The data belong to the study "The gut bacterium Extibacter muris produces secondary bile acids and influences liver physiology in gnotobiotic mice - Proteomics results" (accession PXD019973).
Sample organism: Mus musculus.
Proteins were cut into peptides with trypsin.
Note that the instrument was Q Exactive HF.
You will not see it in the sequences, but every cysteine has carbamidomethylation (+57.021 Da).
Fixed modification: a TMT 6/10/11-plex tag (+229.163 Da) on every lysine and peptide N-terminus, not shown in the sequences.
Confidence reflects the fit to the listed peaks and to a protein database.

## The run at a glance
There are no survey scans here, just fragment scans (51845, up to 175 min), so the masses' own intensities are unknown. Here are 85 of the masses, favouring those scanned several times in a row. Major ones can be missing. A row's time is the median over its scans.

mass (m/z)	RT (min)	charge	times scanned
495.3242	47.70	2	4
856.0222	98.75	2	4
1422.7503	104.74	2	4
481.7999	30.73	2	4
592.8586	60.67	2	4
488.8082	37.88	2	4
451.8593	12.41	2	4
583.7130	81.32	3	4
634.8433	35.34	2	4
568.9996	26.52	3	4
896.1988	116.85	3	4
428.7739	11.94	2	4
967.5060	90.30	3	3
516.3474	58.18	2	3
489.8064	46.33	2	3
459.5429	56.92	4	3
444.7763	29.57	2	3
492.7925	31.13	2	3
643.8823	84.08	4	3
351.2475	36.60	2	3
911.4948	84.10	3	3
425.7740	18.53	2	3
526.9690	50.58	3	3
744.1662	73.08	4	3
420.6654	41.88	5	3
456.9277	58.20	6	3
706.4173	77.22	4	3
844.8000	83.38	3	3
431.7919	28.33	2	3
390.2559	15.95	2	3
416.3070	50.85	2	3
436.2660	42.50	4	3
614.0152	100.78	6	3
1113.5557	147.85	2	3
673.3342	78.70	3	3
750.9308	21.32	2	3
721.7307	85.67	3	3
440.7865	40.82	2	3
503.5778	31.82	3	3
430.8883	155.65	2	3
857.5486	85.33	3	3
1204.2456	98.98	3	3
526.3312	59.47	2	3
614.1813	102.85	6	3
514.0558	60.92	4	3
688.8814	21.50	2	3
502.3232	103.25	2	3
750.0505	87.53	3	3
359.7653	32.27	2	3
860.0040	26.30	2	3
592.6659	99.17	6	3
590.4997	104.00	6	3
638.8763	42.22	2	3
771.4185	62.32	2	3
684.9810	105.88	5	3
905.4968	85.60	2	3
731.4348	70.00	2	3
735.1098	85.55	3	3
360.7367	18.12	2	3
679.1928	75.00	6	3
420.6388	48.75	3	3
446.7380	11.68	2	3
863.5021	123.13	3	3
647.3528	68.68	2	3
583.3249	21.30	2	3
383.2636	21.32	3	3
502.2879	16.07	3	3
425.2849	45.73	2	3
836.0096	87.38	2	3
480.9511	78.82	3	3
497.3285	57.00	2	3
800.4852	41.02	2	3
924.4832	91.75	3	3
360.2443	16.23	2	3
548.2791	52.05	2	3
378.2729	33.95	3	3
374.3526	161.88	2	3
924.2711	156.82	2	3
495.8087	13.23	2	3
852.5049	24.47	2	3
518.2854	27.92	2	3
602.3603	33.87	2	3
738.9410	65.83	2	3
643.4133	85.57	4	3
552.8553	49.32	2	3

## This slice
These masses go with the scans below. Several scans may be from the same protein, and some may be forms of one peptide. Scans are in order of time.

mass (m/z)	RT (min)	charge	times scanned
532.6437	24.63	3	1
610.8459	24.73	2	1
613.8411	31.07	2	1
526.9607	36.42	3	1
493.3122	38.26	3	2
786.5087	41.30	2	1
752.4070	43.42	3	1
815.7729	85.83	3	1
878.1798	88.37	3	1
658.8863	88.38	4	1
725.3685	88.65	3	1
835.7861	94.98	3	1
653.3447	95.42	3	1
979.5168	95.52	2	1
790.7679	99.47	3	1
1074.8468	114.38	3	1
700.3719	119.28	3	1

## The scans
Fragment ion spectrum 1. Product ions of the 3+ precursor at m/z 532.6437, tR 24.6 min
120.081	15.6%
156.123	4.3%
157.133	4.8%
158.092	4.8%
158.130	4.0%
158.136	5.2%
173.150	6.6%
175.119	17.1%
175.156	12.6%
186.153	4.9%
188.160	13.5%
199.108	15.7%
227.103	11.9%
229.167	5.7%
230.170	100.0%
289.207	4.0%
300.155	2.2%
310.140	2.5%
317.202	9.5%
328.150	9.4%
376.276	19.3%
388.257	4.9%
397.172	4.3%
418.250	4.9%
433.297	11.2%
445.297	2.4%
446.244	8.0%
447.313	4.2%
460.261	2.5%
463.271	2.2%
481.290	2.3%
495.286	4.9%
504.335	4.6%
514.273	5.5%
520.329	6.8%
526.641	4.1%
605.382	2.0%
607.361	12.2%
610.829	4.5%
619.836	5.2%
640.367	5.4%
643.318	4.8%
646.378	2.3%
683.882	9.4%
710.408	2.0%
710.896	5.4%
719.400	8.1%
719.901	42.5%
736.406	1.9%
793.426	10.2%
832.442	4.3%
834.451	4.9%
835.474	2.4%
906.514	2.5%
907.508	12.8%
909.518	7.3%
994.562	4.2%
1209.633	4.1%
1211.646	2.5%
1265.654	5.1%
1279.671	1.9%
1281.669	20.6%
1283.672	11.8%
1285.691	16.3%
Peak assignments:
- cleaved tag, 230.170
- a1, 289.207
- b1, 317.202
- y1, 376.276
- a2, 418.250
- y2, 433.297
- b2, 446.244
- b5^2+, 495.286
- y3, 520.329
- prec-H2O^3+, 526.641
- y4, 607.361
- b8^2+, 610.829
- y8^2+, 640.367
- y5, 736.406
- y6, 793.426
Suggested sequence: SEKGESSGK, probability 99%
From: Large ribosomal subunit protein uL4 (Rpl4, Q9D8E6)

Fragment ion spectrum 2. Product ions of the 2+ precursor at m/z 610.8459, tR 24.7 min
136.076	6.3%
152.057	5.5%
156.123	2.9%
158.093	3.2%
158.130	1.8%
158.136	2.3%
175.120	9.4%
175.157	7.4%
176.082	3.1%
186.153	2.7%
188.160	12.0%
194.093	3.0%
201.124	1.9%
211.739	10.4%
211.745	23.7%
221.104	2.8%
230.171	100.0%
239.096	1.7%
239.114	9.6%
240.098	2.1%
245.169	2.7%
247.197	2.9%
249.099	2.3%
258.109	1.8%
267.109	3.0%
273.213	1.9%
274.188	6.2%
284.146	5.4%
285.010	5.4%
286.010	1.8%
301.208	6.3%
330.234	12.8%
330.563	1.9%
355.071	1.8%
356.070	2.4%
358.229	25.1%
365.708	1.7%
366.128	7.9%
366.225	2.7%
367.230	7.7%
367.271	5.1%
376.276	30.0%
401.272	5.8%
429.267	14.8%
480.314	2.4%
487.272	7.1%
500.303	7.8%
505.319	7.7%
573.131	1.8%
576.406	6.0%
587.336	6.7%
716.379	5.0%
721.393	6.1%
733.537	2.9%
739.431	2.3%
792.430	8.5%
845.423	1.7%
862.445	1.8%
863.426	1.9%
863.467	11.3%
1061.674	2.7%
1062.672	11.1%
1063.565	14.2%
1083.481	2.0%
Peak assignments:
- cleaved tag, 230.171
- a1, 330.234
- b1, 358.229
- y1, 376.276
- a2, 401.272
- b2, 429.267
- b3, 500.303
- y2, 505.319
- b4, 587.336
- b5, 716.379
- y4, 721.393
- y5, 792.430
- b6, 845.423
- y6, 863.467
Suggested sequence: QAASEEK, probability 98%
From: NF-kappa-B essential modulator (Ikbkg, O88522)

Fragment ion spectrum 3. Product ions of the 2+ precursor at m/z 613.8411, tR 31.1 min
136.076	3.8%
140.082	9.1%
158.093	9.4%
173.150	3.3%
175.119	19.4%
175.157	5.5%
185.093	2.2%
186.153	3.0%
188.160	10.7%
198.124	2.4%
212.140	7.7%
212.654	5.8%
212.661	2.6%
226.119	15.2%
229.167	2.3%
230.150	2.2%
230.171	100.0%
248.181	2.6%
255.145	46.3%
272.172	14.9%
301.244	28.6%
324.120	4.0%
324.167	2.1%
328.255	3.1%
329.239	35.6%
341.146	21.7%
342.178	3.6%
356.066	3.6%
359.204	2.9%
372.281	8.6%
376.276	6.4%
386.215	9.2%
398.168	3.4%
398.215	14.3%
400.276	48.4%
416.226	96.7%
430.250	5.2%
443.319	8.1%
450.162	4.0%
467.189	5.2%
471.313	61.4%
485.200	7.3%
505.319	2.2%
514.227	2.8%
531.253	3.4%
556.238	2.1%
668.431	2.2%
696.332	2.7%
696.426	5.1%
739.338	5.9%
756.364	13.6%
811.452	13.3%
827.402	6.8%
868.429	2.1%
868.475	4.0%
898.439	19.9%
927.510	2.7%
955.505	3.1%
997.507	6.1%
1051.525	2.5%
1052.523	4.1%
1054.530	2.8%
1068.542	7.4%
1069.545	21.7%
Peak assignments:
- y1-NH3, 158.093
- y1, 175.119
- internal SP, 185.093
- internal PQ-CO, 198.124
- internal PQ, 226.119
- cleaved tag, 230.171
- y2-NH3, 255.145
- y2, 272.172
- a1, 301.244
- b1, 329.239
- internal PQD, 341.146
- y3-NH3, 342.178
- y3, 359.204
- a2, 372.281
- internal PQDG, 398.168
- y4-H2O, 398.215
- b2, 400.276
- y4, 416.226
- a3, 443.319
- b3, 471.313
- internal PQDGS, 485.200
- y5-NH3, 514.227
- y5, 531.253
- a5, 668.431
- b5, 696.426
- y7-NH3, 739.338
- y7, 756.364
- b6, 811.452
- y8, 827.402
- b7, 868.475
- y9, 898.439
- a8, 927.510
- b8, 955.505
Suggested sequence: VAAPQDGSPR, probability 99%
From: Steroid receptor RNA activator 1 (Sra1, Q80VJ2)

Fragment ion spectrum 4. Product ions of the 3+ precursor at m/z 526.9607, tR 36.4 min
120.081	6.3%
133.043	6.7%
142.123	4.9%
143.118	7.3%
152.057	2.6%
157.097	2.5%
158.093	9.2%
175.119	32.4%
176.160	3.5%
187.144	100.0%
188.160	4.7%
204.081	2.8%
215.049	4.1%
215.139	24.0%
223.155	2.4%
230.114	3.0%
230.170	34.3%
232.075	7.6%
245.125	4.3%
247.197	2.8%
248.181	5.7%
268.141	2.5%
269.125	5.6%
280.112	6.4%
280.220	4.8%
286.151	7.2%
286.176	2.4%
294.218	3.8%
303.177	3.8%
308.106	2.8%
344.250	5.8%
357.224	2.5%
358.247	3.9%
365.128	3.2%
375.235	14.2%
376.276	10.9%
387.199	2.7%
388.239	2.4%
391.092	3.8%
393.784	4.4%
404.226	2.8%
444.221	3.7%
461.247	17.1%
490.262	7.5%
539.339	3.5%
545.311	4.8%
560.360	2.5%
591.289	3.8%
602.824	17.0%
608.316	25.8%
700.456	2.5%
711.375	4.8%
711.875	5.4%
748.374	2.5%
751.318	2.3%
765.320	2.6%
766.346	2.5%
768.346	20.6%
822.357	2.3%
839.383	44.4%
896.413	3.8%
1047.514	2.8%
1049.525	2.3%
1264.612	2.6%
Peak assignments:
- imm. C(cam), 133.043
- y1-NH3, 158.093
- y1, 175.119
- cleaved tag, 230.170
- y2-NH3, 245.125
- b1^2+, 294.218
- y3-H2O, 357.224
- b2^2+, 358.247
- y3, 375.235
- y4, 490.262
- b5^2+, 545.311
- b6^2+, 602.824
- y6, 765.320
Suggested sequence: KQVCDDISR, probability 99%
From: Steroid receptor RNA activator 1 (Sra1, Q80VJ2)

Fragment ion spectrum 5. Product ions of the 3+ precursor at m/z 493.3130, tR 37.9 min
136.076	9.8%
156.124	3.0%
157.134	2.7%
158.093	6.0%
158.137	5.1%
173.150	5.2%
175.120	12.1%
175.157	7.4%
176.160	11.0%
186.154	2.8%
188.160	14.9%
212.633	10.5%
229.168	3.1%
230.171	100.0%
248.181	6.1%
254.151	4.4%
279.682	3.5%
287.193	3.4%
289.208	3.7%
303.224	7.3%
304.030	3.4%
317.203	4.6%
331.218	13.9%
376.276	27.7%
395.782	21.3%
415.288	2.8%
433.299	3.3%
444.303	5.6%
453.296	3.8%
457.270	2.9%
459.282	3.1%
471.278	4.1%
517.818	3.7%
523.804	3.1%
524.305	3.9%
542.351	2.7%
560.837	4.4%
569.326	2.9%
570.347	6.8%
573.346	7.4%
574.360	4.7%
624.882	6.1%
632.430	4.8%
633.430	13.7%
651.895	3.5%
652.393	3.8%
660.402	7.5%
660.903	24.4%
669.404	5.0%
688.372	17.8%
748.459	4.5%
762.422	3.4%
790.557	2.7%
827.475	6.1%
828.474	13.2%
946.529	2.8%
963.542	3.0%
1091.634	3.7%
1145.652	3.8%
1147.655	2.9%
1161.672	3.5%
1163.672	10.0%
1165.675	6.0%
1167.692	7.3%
Peak assignments:
- cleaved tag, 230.171
- a1, 303.224
- b1, 331.218
- y1, 376.276
- y3^2+, 395.782
- b2, 444.303
- y4^2+, 453.296
- y5^2+, 517.818
- b3, 573.346
- y6^2+, 574.360
- b4, 688.372
- y3, 790.557
Suggested sequence: TLEDGKK, probability 98%
From: Thioredoxin domain-containing protein 12 (Txndc12, Q9CQU0)

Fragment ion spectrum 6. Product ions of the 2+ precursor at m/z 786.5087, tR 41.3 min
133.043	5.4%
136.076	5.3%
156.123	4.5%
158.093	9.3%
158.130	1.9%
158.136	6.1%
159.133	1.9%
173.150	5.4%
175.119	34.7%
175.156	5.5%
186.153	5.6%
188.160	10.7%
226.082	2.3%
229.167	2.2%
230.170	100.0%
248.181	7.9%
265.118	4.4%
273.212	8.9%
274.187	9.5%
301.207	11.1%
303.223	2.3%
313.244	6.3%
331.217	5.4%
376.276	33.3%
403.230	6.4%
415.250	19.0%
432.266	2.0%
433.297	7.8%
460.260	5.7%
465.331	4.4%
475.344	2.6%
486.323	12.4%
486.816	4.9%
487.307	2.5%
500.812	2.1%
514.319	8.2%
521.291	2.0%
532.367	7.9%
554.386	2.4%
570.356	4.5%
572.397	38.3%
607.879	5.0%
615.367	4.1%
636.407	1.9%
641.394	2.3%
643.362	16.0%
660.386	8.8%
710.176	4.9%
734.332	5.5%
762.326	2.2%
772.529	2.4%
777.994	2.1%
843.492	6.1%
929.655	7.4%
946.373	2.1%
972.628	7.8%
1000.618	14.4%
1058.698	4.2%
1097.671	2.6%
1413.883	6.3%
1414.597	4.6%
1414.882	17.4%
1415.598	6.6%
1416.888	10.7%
Peak assignments:
- cleaved tag, 230.170
- a1, 273.212
- b1, 301.207
- y1, 376.276
- b2, 415.250
- y4^2+, 465.331
- y2, 475.344
- a3, 486.323
- b5^2+, 500.812
- b3, 514.319
- y3-H2O, 554.386
- y3, 572.397
- a4, 615.367
- y7^2+, 636.407
- b4, 643.362
- prec-NH3^2+, 777.994
- y4, 929.655
- a5, 972.628
- b5, 1000.618
- y5, 1058.698
- b6, 1097.671
Suggested sequence: ANVEKPVK, probability 99%
From: Golgi reassembly-stacking protein 2 (Gorasp2, Q99JX3) (or a close relative)

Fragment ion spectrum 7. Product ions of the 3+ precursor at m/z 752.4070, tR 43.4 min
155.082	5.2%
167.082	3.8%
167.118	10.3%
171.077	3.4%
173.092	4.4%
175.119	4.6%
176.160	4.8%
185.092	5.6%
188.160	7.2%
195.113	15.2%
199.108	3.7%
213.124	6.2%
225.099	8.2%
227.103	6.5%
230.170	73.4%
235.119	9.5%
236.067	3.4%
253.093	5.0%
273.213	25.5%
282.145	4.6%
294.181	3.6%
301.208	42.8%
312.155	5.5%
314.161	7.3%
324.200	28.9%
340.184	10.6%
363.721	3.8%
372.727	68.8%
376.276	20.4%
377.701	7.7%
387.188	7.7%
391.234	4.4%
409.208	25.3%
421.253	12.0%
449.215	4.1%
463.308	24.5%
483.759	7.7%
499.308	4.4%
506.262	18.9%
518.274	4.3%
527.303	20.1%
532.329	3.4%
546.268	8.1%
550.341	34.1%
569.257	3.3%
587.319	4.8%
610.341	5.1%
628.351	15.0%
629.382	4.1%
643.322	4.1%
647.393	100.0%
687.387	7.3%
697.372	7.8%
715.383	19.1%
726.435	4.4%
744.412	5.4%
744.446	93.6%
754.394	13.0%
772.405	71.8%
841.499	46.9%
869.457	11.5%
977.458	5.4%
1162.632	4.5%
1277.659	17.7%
Peak assignments:
- internal GP, 155.082
- internal PS-H2O, 167.082
- internal PP-CO, 167.118
- internal PS, 185.092
- internal PP, 195.113
- internal PE-CO, 199.108
- internal DH-CO, 225.099
- internal PE, 227.103
- cleaved tag, 230.170
- internal HP, 235.119
- internal DH, 253.093
- a1, 273.213
- internal PPS, 282.145
- internal PPV, 294.181
- b1, 301.208
- internal PVD, 312.155
- y4^2+, 324.200
- y5-H2O^2+, 363.721
- y5^2+, 372.727
- y1, 376.276
- internal PPPV, 391.234
- internal PPVD, 409.208
- y6^2+, 421.253
- internal PVDH, 449.215
- y2, 463.308
- a3, 499.308
- internal PPPVD, 506.262
- b3, 527.303
- y3-H2O, 532.329
- internal PPVDH, 546.268
- y3, 550.341
- internal PETSGP, 569.257
- b4-H2O, 610.341
- b4, 628.351
- y4-H2O, 629.382
- internal PPPVDH, 643.322
- y4, 647.393
- a5, 687.387
- b5-H2O, 697.372
- b5, 715.383
- y5-H2O, 726.435
- a6, 744.412
- y5, 744.446
- b6-H2O, 754.394
- b6, 772.405
- y6, 841.499
- b7, 869.457
- b10, 1162.632
- b11, 1277.659
Suggested sequence: APETSGPPPVDHPPPSSK, probability 99%
From: Steroid receptor RNA activator 1 (Sra1, Q80VJ2)

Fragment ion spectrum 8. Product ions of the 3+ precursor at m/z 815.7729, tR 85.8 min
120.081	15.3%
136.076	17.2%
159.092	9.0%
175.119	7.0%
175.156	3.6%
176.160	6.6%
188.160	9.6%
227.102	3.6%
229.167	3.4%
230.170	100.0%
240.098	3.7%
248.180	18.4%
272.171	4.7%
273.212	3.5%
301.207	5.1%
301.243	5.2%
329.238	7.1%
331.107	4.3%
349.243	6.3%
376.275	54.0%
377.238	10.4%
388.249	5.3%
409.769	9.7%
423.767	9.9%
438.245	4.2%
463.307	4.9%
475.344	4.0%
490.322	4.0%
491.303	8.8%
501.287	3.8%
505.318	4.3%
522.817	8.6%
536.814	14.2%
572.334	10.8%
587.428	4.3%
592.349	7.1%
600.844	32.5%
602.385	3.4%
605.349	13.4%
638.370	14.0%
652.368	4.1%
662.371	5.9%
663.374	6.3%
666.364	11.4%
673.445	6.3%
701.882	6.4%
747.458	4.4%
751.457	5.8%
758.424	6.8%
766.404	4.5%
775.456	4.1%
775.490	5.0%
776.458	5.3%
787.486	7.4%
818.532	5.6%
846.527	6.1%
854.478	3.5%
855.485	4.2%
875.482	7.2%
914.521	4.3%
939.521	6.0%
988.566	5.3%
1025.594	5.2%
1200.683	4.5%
Peak assignments:
- imm. F, 120.081
- imm. Y, 136.076
- cleaved tag, 230.170
- y1, 376.275
- b3^2+, 388.249
- b4^2+, 423.767
- y2, 491.303
- b6^2+, 536.814
- b7^2+, 572.334
- b1, 587.428
- b8^2+, 600.844
- y3, 638.370
- b9^2+, 666.364
- b10^2+, 701.882
- y4, 751.457
- b11^2+, 766.404
- b3, 775.490
- a4, 818.532
- b4, 846.527
- y5, 914.521
- b8, 1200.683
Suggested sequence: KMGAPEAGMAEYLFDK, probability 99%
From: Ferritin heavy chain (Fth1, P09528)

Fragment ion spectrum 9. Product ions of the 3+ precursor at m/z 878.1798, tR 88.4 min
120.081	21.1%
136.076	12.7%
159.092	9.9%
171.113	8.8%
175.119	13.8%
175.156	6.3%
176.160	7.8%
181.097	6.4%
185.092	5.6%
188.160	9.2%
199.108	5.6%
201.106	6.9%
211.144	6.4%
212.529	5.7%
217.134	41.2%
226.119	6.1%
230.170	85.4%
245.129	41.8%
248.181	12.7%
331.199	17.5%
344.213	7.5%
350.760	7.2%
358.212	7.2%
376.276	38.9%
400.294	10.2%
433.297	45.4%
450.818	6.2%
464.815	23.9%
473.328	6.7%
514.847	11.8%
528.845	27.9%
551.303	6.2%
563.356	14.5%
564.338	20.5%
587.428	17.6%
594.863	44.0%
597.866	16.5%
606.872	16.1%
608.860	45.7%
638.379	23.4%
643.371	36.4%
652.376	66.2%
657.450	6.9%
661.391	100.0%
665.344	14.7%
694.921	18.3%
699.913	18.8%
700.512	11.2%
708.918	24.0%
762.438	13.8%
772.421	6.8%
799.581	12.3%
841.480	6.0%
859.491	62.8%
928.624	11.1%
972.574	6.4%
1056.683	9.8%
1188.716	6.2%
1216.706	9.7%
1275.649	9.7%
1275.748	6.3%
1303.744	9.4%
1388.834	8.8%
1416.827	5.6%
Peak assignments:
- imm. F, 120.081
- internal PT-CO, 171.113
- internal PT-H2O, 181.097
- internal PT, 199.108
- internal LP, 211.144
- internal PF-CO, 217.134
- cleaved tag, 230.170
- internal PF, 245.129
- y4^2+, 331.199
- b2^2+, 350.760
- internal LPF, 358.212
- y1, 376.276
- b3^2+, 400.294
- y2, 433.297
- b4^2+, 464.815
- b5^2+, 528.845
- y3, 564.338
- b1, 587.428
- b6^2+, 608.860
- b7-H2O^2+, 643.371
- b7^2+, 652.376
- y4, 661.391
- b8-H2O^2+, 699.913
- b2, 700.512
- b8^2+, 708.918
- y5, 762.438
- b3, 799.581
- y6-H2O, 841.480
- y6, 859.491
- b4, 928.624
- y7, 972.574
- b5, 1056.683
- a6, 1188.716
- b6, 1216.706
- a7, 1275.748
- b7, 1303.744
- a8, 1388.834
- b8, 1416.827
Suggested sequence: KLVEQCSLPFLPTPMGK, probability 99%
From: 2-hydroxyacyl-CoA lyase 1 (Hacl1, Q9QXE0)

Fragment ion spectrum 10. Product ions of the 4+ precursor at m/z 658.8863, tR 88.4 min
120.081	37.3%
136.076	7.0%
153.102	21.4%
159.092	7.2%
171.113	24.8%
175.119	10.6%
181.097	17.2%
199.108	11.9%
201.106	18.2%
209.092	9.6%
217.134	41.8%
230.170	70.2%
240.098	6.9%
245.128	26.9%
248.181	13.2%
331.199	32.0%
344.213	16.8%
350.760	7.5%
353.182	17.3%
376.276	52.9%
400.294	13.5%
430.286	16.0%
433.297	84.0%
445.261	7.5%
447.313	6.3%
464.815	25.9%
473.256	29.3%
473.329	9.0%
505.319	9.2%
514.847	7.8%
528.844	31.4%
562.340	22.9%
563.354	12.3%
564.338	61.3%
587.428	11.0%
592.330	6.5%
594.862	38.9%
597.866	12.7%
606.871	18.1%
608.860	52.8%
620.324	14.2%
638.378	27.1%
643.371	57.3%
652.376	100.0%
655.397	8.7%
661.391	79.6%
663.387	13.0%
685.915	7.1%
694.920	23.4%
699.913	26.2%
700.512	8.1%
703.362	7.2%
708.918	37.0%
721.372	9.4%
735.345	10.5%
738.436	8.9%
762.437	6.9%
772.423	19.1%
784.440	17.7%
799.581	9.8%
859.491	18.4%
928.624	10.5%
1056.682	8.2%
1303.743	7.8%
Same neutral mass as scan 9, at another charge and at about the same time. The peaks in common include scan 9's b8^2+, y1, y2, y3, y4, y4^2+, y5 and y6.
Peak assignments:
- imm. F, 120.081
- internal PT-CO, 171.113
- internal PT-H2O, 181.097
- internal PT, 199.108
- internal PF-CO, 217.134
- cleaved tag, 230.170
- internal PF, 245.128
- y4^2+, 331.199
- b2^2+, 350.760
- y1, 376.276
- b3^2+, 400.294
- y2, 433.297
- b4^2+, 464.815
- b5^2+, 528.844
- y3, 564.338
- b1, 587.428
- b6^2+, 608.860
- b7-H2O^2+, 643.371
- b7^2+, 652.376
- y4, 661.391
- b8-H2O^2+, 699.913
- b2, 700.512
- b8^2+, 708.918
- y5, 762.437
- b3, 799.581
- y6, 859.491
- b4, 928.624
- b5, 1056.682
- b7, 1303.743
Suggested sequence: KLVEQCSLPFLPTPMGK, probability 99%
From: 2-hydroxyacyl-CoA lyase 1 (Hacl1, Q9QXE0)

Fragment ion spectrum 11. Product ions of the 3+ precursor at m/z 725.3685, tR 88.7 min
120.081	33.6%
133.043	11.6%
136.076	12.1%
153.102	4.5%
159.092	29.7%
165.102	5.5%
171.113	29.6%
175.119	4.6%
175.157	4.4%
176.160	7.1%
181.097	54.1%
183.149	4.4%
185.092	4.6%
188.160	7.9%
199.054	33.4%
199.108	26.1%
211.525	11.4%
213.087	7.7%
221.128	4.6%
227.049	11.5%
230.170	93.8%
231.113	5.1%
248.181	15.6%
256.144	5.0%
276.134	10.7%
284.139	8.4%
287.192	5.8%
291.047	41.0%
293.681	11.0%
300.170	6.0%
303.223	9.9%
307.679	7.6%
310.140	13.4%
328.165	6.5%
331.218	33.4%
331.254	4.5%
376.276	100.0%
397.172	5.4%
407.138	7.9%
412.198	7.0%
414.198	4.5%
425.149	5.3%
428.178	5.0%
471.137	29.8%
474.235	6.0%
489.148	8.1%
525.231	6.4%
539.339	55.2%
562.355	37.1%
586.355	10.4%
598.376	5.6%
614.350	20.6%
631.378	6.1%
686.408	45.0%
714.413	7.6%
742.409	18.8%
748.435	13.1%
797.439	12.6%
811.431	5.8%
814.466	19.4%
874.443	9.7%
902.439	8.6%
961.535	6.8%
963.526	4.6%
Peak assignments:
- imm. C(cam), 133.043
- imm. W, 159.092
- cleaved tag, 230.170
- a1, 303.223
- internal PPD, 310.140
- b1, 331.218
- y1, 376.276
- internal PPDS, 397.172
- internal PWQ, 412.198
- internal PDSQ, 428.178
- internal PPDSQ, 525.231
- y2, 562.355
- a3, 586.355
- b3, 614.350
- a4, 714.413
- b4, 742.409
- y3, 748.435
- a5, 874.443
- b5, 902.439
- y5, 963.526
Suggested sequence: TPWQCPPDSQWWK, probability 99%
From: 2-hydroxyacyl-CoA lyase 1 (Hacl1, Q9QXE0)

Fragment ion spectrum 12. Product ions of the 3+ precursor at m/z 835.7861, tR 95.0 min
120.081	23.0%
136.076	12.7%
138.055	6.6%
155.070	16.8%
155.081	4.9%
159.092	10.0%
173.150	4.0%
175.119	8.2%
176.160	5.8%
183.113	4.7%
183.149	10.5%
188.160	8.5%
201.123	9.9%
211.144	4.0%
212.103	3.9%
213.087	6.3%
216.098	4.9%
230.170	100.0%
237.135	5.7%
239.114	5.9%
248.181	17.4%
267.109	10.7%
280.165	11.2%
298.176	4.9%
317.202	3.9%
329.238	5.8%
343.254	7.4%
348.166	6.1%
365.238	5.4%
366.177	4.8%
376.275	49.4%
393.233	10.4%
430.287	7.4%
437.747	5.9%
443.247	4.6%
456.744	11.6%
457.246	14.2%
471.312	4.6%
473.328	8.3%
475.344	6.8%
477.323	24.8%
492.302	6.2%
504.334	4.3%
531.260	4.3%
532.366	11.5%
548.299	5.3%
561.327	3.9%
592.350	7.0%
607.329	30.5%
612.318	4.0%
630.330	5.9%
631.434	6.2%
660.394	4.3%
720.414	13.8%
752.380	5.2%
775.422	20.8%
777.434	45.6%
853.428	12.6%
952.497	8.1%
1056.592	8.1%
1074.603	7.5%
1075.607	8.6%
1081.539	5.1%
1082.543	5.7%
Peak assignments:
- imm. W, 159.092
- cleaved tag, 230.170
- b1, 317.202
- y1, 376.275
- b2, 430.287
- b6^2+, 456.744
- b6^2+ isotope, 457.246
- y2, 475.344
- y3, 532.366
- b3, 561.327
- b9-H2O^2+, 612.318
- y4, 631.434
- b4, 660.394
- b5, 775.422
Suggested sequence: SLMVDHVTEVSQWMVGVK isolated at M+2, probability 90% / SLMVDHVTEVSQ(deam)WMVGVK isolated at M+1, probability 5%
From: Steroid receptor RNA activator 1 (Sra1, Q80VJ2)
Likely interfering peptide: YVDLGPISLVHEVTCDTK (3+, m/z 835.45): y2 477.323, b2 492.302, y3 592.350, b3 607.329, b4 720.414, y4 752.380, b5 777.434, y5 853.428, y6 952.497, b8 1074.603, y7 1081.539

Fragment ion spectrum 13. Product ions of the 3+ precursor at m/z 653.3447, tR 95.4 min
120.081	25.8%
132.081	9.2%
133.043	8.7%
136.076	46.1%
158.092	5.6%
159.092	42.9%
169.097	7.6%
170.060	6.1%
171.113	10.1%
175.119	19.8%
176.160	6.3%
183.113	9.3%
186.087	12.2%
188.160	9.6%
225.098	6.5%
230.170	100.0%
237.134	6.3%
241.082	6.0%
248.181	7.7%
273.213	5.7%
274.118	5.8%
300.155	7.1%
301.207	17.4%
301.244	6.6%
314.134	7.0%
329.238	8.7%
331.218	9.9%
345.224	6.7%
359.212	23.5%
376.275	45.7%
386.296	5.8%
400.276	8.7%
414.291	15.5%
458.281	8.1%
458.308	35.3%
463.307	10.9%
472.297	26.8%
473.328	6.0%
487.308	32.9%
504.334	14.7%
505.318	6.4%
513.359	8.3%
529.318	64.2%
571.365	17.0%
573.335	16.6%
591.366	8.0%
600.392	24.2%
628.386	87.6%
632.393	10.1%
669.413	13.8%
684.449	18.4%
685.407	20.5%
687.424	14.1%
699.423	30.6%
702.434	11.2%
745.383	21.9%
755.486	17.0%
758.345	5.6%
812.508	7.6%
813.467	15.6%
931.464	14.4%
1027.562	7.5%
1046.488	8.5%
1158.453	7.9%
Peak assignments:
- y1-NH3, 158.092
- imm. W, 159.092
- y1, 175.119
- cleaved tag, 230.170
- a1, 331.218
- y3, 345.224
- b1, 359.212
- y4, 458.308
- b2, 472.297
- b3, 529.318
- y5, 573.335
- a4, 600.392
- b4, 628.386
- b5, 685.407
- y7, 745.383
- b6, 813.467
- y8, 931.464
- b8, 1027.562
- y9, 1046.488
Suggested sequence: ELGVGQVDWGDDLGLR, probability 99%
From: 182 kDa tankyrase-1-binding protein (Tnks1bp1, P58871)

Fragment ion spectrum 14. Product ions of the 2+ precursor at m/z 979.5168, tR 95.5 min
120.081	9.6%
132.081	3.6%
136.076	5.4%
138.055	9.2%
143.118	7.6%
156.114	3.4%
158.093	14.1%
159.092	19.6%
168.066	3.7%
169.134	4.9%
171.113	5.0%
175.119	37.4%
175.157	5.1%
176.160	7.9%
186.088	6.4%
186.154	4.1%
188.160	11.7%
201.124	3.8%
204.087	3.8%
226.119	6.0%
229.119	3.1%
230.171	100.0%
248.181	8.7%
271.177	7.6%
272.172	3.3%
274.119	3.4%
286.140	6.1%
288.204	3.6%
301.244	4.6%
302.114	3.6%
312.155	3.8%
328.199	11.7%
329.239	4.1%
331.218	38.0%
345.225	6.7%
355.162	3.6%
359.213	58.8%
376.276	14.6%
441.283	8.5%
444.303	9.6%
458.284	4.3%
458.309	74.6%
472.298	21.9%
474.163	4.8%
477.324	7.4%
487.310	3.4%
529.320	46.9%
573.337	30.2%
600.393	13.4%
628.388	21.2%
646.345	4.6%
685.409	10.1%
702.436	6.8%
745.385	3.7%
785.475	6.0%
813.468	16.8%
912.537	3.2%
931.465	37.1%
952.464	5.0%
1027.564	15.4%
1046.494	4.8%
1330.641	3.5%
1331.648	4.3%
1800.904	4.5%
Same neutral mass as scan 13, in a different charge state and at about the same time. Recurring here: that scan's b8, y1, y3, y4, y5, y7, y8 and y9.
Peak assignments:
- internal LG-CO, 143.118
- y1-NH3, 158.093
- imm. W, 159.092
- internal LG, 171.113
- y1, 175.119
- internal GQ, 186.088
- internal DL-CO, 201.124
- internal DL, 229.119
- cleaved tag, 230.171
- y2-NH3, 271.177
- internal DW-CO, 274.119
- internal DLG, 286.140
- y2, 288.204
- internal DW, 302.114
- y3-NH3, 328.199
- a1, 331.218
- y3, 345.225
- b1, 359.213
- y4-NH3, 441.283
- a2, 444.303
- y4, 458.309
- b2, 472.298
- internal DWGD, 474.163
- b3, 529.320
- y5, 573.337
- a4, 600.393
- b4, 628.388
- b5, 685.409
- y7, 745.385
- a6, 785.475
- b6, 813.468
- b7, 912.537
- y8, 931.465
- b8, 1027.564
- y9, 1046.494
- y12, 1330.641
- y12 isotope, 1331.648
Suggested sequence: ELGVGQVDWGDDLGLR, probability 99%
From: 182 kDa tankyrase-1-binding protein (Tnks1bp1, P58871)

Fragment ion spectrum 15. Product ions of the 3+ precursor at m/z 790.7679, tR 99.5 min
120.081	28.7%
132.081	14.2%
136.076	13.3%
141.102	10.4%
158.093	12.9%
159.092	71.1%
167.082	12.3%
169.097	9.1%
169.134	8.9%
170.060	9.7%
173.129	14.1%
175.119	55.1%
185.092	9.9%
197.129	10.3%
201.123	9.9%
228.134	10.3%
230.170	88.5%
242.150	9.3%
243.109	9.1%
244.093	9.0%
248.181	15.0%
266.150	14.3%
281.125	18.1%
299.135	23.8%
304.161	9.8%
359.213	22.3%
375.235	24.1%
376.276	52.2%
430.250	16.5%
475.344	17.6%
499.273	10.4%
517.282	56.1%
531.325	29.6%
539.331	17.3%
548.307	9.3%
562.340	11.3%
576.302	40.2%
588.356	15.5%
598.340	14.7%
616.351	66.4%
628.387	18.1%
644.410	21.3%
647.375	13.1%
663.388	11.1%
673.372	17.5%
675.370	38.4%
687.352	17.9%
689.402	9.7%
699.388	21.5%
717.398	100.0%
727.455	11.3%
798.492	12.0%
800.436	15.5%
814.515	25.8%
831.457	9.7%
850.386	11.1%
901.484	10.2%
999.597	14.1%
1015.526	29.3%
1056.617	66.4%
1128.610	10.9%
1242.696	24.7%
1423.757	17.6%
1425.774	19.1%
Peak assignments:
- y1-NH3, 158.093
- imm. W, 159.092
- internal PS-H2O, 167.082
- internal VT-CO, 173.129
- y1, 175.119
- internal PS, 185.092
- internal VT, 201.123
- internal NL, 228.134
- cleaved tag, 230.170
- internal GGQ, 243.109
- internal PSN-H2O, 281.125
- internal PSN, 299.135
- b1, 359.213
- y3, 375.235
- b2, 430.250
- b3-H2O, 499.273
- b3, 517.282
- y5, 531.325
- a4, 588.356
- b4-H2O, 598.340
- b4, 616.351
- y6, 644.410
- a5, 689.402
- b5-H2O, 699.388
- b5, 717.398
- y8, 814.515
- b7, 901.484
- y10, 999.597
- b8, 1015.526
- y11, 1056.617
- b9, 1128.610
- y12, 1242.696
Suggested sequence: EASVTPSNLWGGQGLLGVSIR, probability 99%
From: Golgi reassembly-stacking protein 2 (Gorasp2, Q99JX3)

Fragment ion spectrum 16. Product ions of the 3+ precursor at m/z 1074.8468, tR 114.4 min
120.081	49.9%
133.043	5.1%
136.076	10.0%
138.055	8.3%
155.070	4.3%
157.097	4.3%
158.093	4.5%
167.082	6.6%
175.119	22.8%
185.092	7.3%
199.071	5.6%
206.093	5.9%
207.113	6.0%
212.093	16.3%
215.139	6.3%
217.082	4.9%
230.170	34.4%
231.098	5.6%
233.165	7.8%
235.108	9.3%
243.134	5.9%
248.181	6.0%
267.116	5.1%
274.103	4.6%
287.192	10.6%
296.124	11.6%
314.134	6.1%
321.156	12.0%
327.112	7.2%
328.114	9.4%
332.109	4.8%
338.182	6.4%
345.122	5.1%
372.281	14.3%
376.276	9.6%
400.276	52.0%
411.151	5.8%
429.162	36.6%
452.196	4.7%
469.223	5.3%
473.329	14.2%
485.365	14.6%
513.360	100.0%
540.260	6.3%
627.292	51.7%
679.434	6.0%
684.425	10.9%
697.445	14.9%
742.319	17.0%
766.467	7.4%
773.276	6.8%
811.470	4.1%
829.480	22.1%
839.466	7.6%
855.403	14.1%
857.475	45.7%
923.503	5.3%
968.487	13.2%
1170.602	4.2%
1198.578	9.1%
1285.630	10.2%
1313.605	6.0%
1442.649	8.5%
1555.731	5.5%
Peak assignments:
- imm. F, 120.081
- imm. C(cam), 133.043
- imm. Y, 136.076
- internal PS-CO, 157.097
- y1-NH3, 158.093
- internal PS-H2O, 167.082
- y1, 175.119
- internal PS, 185.092
- internal SE-H2O, 199.071
- internal FS-CO, 207.113
- internal IE-CO, 215.139
- internal SE, 217.082
- cleaved tag, 230.170
- internal TE, 231.098
- internal FS, 235.108
- internal IE, 243.134
- internal DSA, 274.103
- b1, 287.192
- internal PSE-H2O, 296.124
- internal PSE, 314.134
- y2-NH3, 321.156
- internal PSC-H2O, 327.112
- internal SED, 332.109
- y2, 338.182
- internal PSC, 345.122
- a2, 372.281
- b2, 400.276
- internal PSED, 429.162
- y3-NH3, 452.196
- y3, 469.223
- a3, 485.365
- b3, 513.360
- y4, 540.260
- y5, 627.292
- b5-H2O, 679.434
- b5, 697.445
- y6, 742.319
- a6, 829.480
- b6-H2O, 839.466
- y7, 855.403
- b6, 857.475
- y8, 968.487
- b9, 1170.602
- y10, 1198.578
- b10, 1285.630
- y11, 1313.605
- y12, 1442.649
- y13, 1555.731
Suggested sequence: GLLPSCPSEDFSFIEDTEILDSAMYR isolated at M+1, probability 99%
From: 182 kDa tankyrase-1-binding protein (Tnks1bp1, P58871)

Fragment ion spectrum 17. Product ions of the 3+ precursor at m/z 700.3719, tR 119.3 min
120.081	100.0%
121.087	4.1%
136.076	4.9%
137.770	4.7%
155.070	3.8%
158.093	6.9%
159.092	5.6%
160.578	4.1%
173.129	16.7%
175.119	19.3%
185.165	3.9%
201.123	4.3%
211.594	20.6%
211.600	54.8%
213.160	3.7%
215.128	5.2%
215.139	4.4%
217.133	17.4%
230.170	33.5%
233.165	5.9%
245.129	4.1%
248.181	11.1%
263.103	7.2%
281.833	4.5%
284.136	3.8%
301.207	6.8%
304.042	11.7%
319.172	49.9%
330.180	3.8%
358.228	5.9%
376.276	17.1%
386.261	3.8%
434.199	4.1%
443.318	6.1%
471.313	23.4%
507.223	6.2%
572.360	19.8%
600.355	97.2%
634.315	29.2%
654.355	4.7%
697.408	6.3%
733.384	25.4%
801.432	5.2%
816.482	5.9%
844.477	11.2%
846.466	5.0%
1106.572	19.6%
Peak assignments:
- imm. F, 120.081
- y1-NH3, 158.093
- internal SI-CO, 173.129
- y1, 175.119
- internal IV-CO, 185.165
- internal SI, 201.123
- internal IV, 213.160
- internal PF-CO, 217.133
- cleaved tag, 230.170
- internal PF, 245.129
- internal FD, 263.103
- b1, 301.207
- y3, 319.172
- b2, 358.228
- y4, 434.199
- a3, 443.318
- b3, 471.313
- internal PFFD, 507.223
- a4, 572.360
- b4, 600.355
- y6, 634.315
- b5, 697.408
- y7, 733.384
- a6, 816.482
- b6, 844.477
- y8, 846.466
- b8, 1106.572
Suggested sequence: AGLEPFFDFIVSIN(deam)GSR, probability 99%
From: Golgi reassembly-stacking protein 2 (Gorasp2, Q99JX3)

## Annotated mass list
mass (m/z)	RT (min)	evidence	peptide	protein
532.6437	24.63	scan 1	SEKGESSGK	Rpl4
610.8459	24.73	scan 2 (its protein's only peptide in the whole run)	QAASEEK	Ikbkg (rests on one peptide)
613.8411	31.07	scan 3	VAAPQDGSPR	Sra1
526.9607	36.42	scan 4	KQVCDDISR	Sra1
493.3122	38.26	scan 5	TLEDGKK	Txndc12
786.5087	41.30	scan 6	ANVEKPVK	Gorasp2 (or a close relative)
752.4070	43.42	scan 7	APETSGPPPVDHPPPSSK	Sra1
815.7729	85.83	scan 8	KMGAPEAGMAEYLFDK	Fth1
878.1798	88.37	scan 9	KLVEQCSLPFLPTPMGK	Hacl1
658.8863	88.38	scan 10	KLVEQCSLPFLPTPMGK	Hacl1
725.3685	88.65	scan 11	TPWQCPPDSQWWK	Hacl1
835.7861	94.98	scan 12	SLMVDHVTEVSQWMVGVK isolated at M+2	Sra1
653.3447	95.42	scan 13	ELGVGQVDWGDDLGLR	Tnks1bp1
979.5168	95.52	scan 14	ELGVGQVDWGDDLGLR	Tnks1bp1
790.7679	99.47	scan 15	EASVTPSNLWGGQGLLGVSIR	Gorasp2
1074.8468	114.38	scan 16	GLLPSCPSEDFSFIEDTEILDSAMYR isolated at M+1	Tnks1bp1
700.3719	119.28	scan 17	AGLEPFFDFIVSIN(deam)GSR	Gorasp2

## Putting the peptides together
- Scans 3, 4, 7 and 12: 4 peptides of Steroid receptor RNA activator 1 (Sra1, Q80VJ2). These scans cover residues 41-68, 117-125 and 168-185 of its 220 residues.
- Scans 6, 15 and 17: 3 peptides of Golgi reassembly-stacking protein 2 (Gorasp2, Q99JX3). These scans cover residues 31-47, 61-68 and 81-101 of its 451 residues. 1 of the peptides could also come from a close relative.
- Scans 9, 10 and 11: 2 peptides of 2-hydroxyacyl-CoA lyase 1 (Hacl1, Q9QXE0). These scans cover residues 238-254 and 342-354 of its 581 residues.
- Scans 13, 14 and 16: 2 peptides of 182 kDa tankyrase-1-binding protein (Tnks1bp1, P58871). These scans cover residues 1296-1311 and 1538-1563 of its 1720 residues.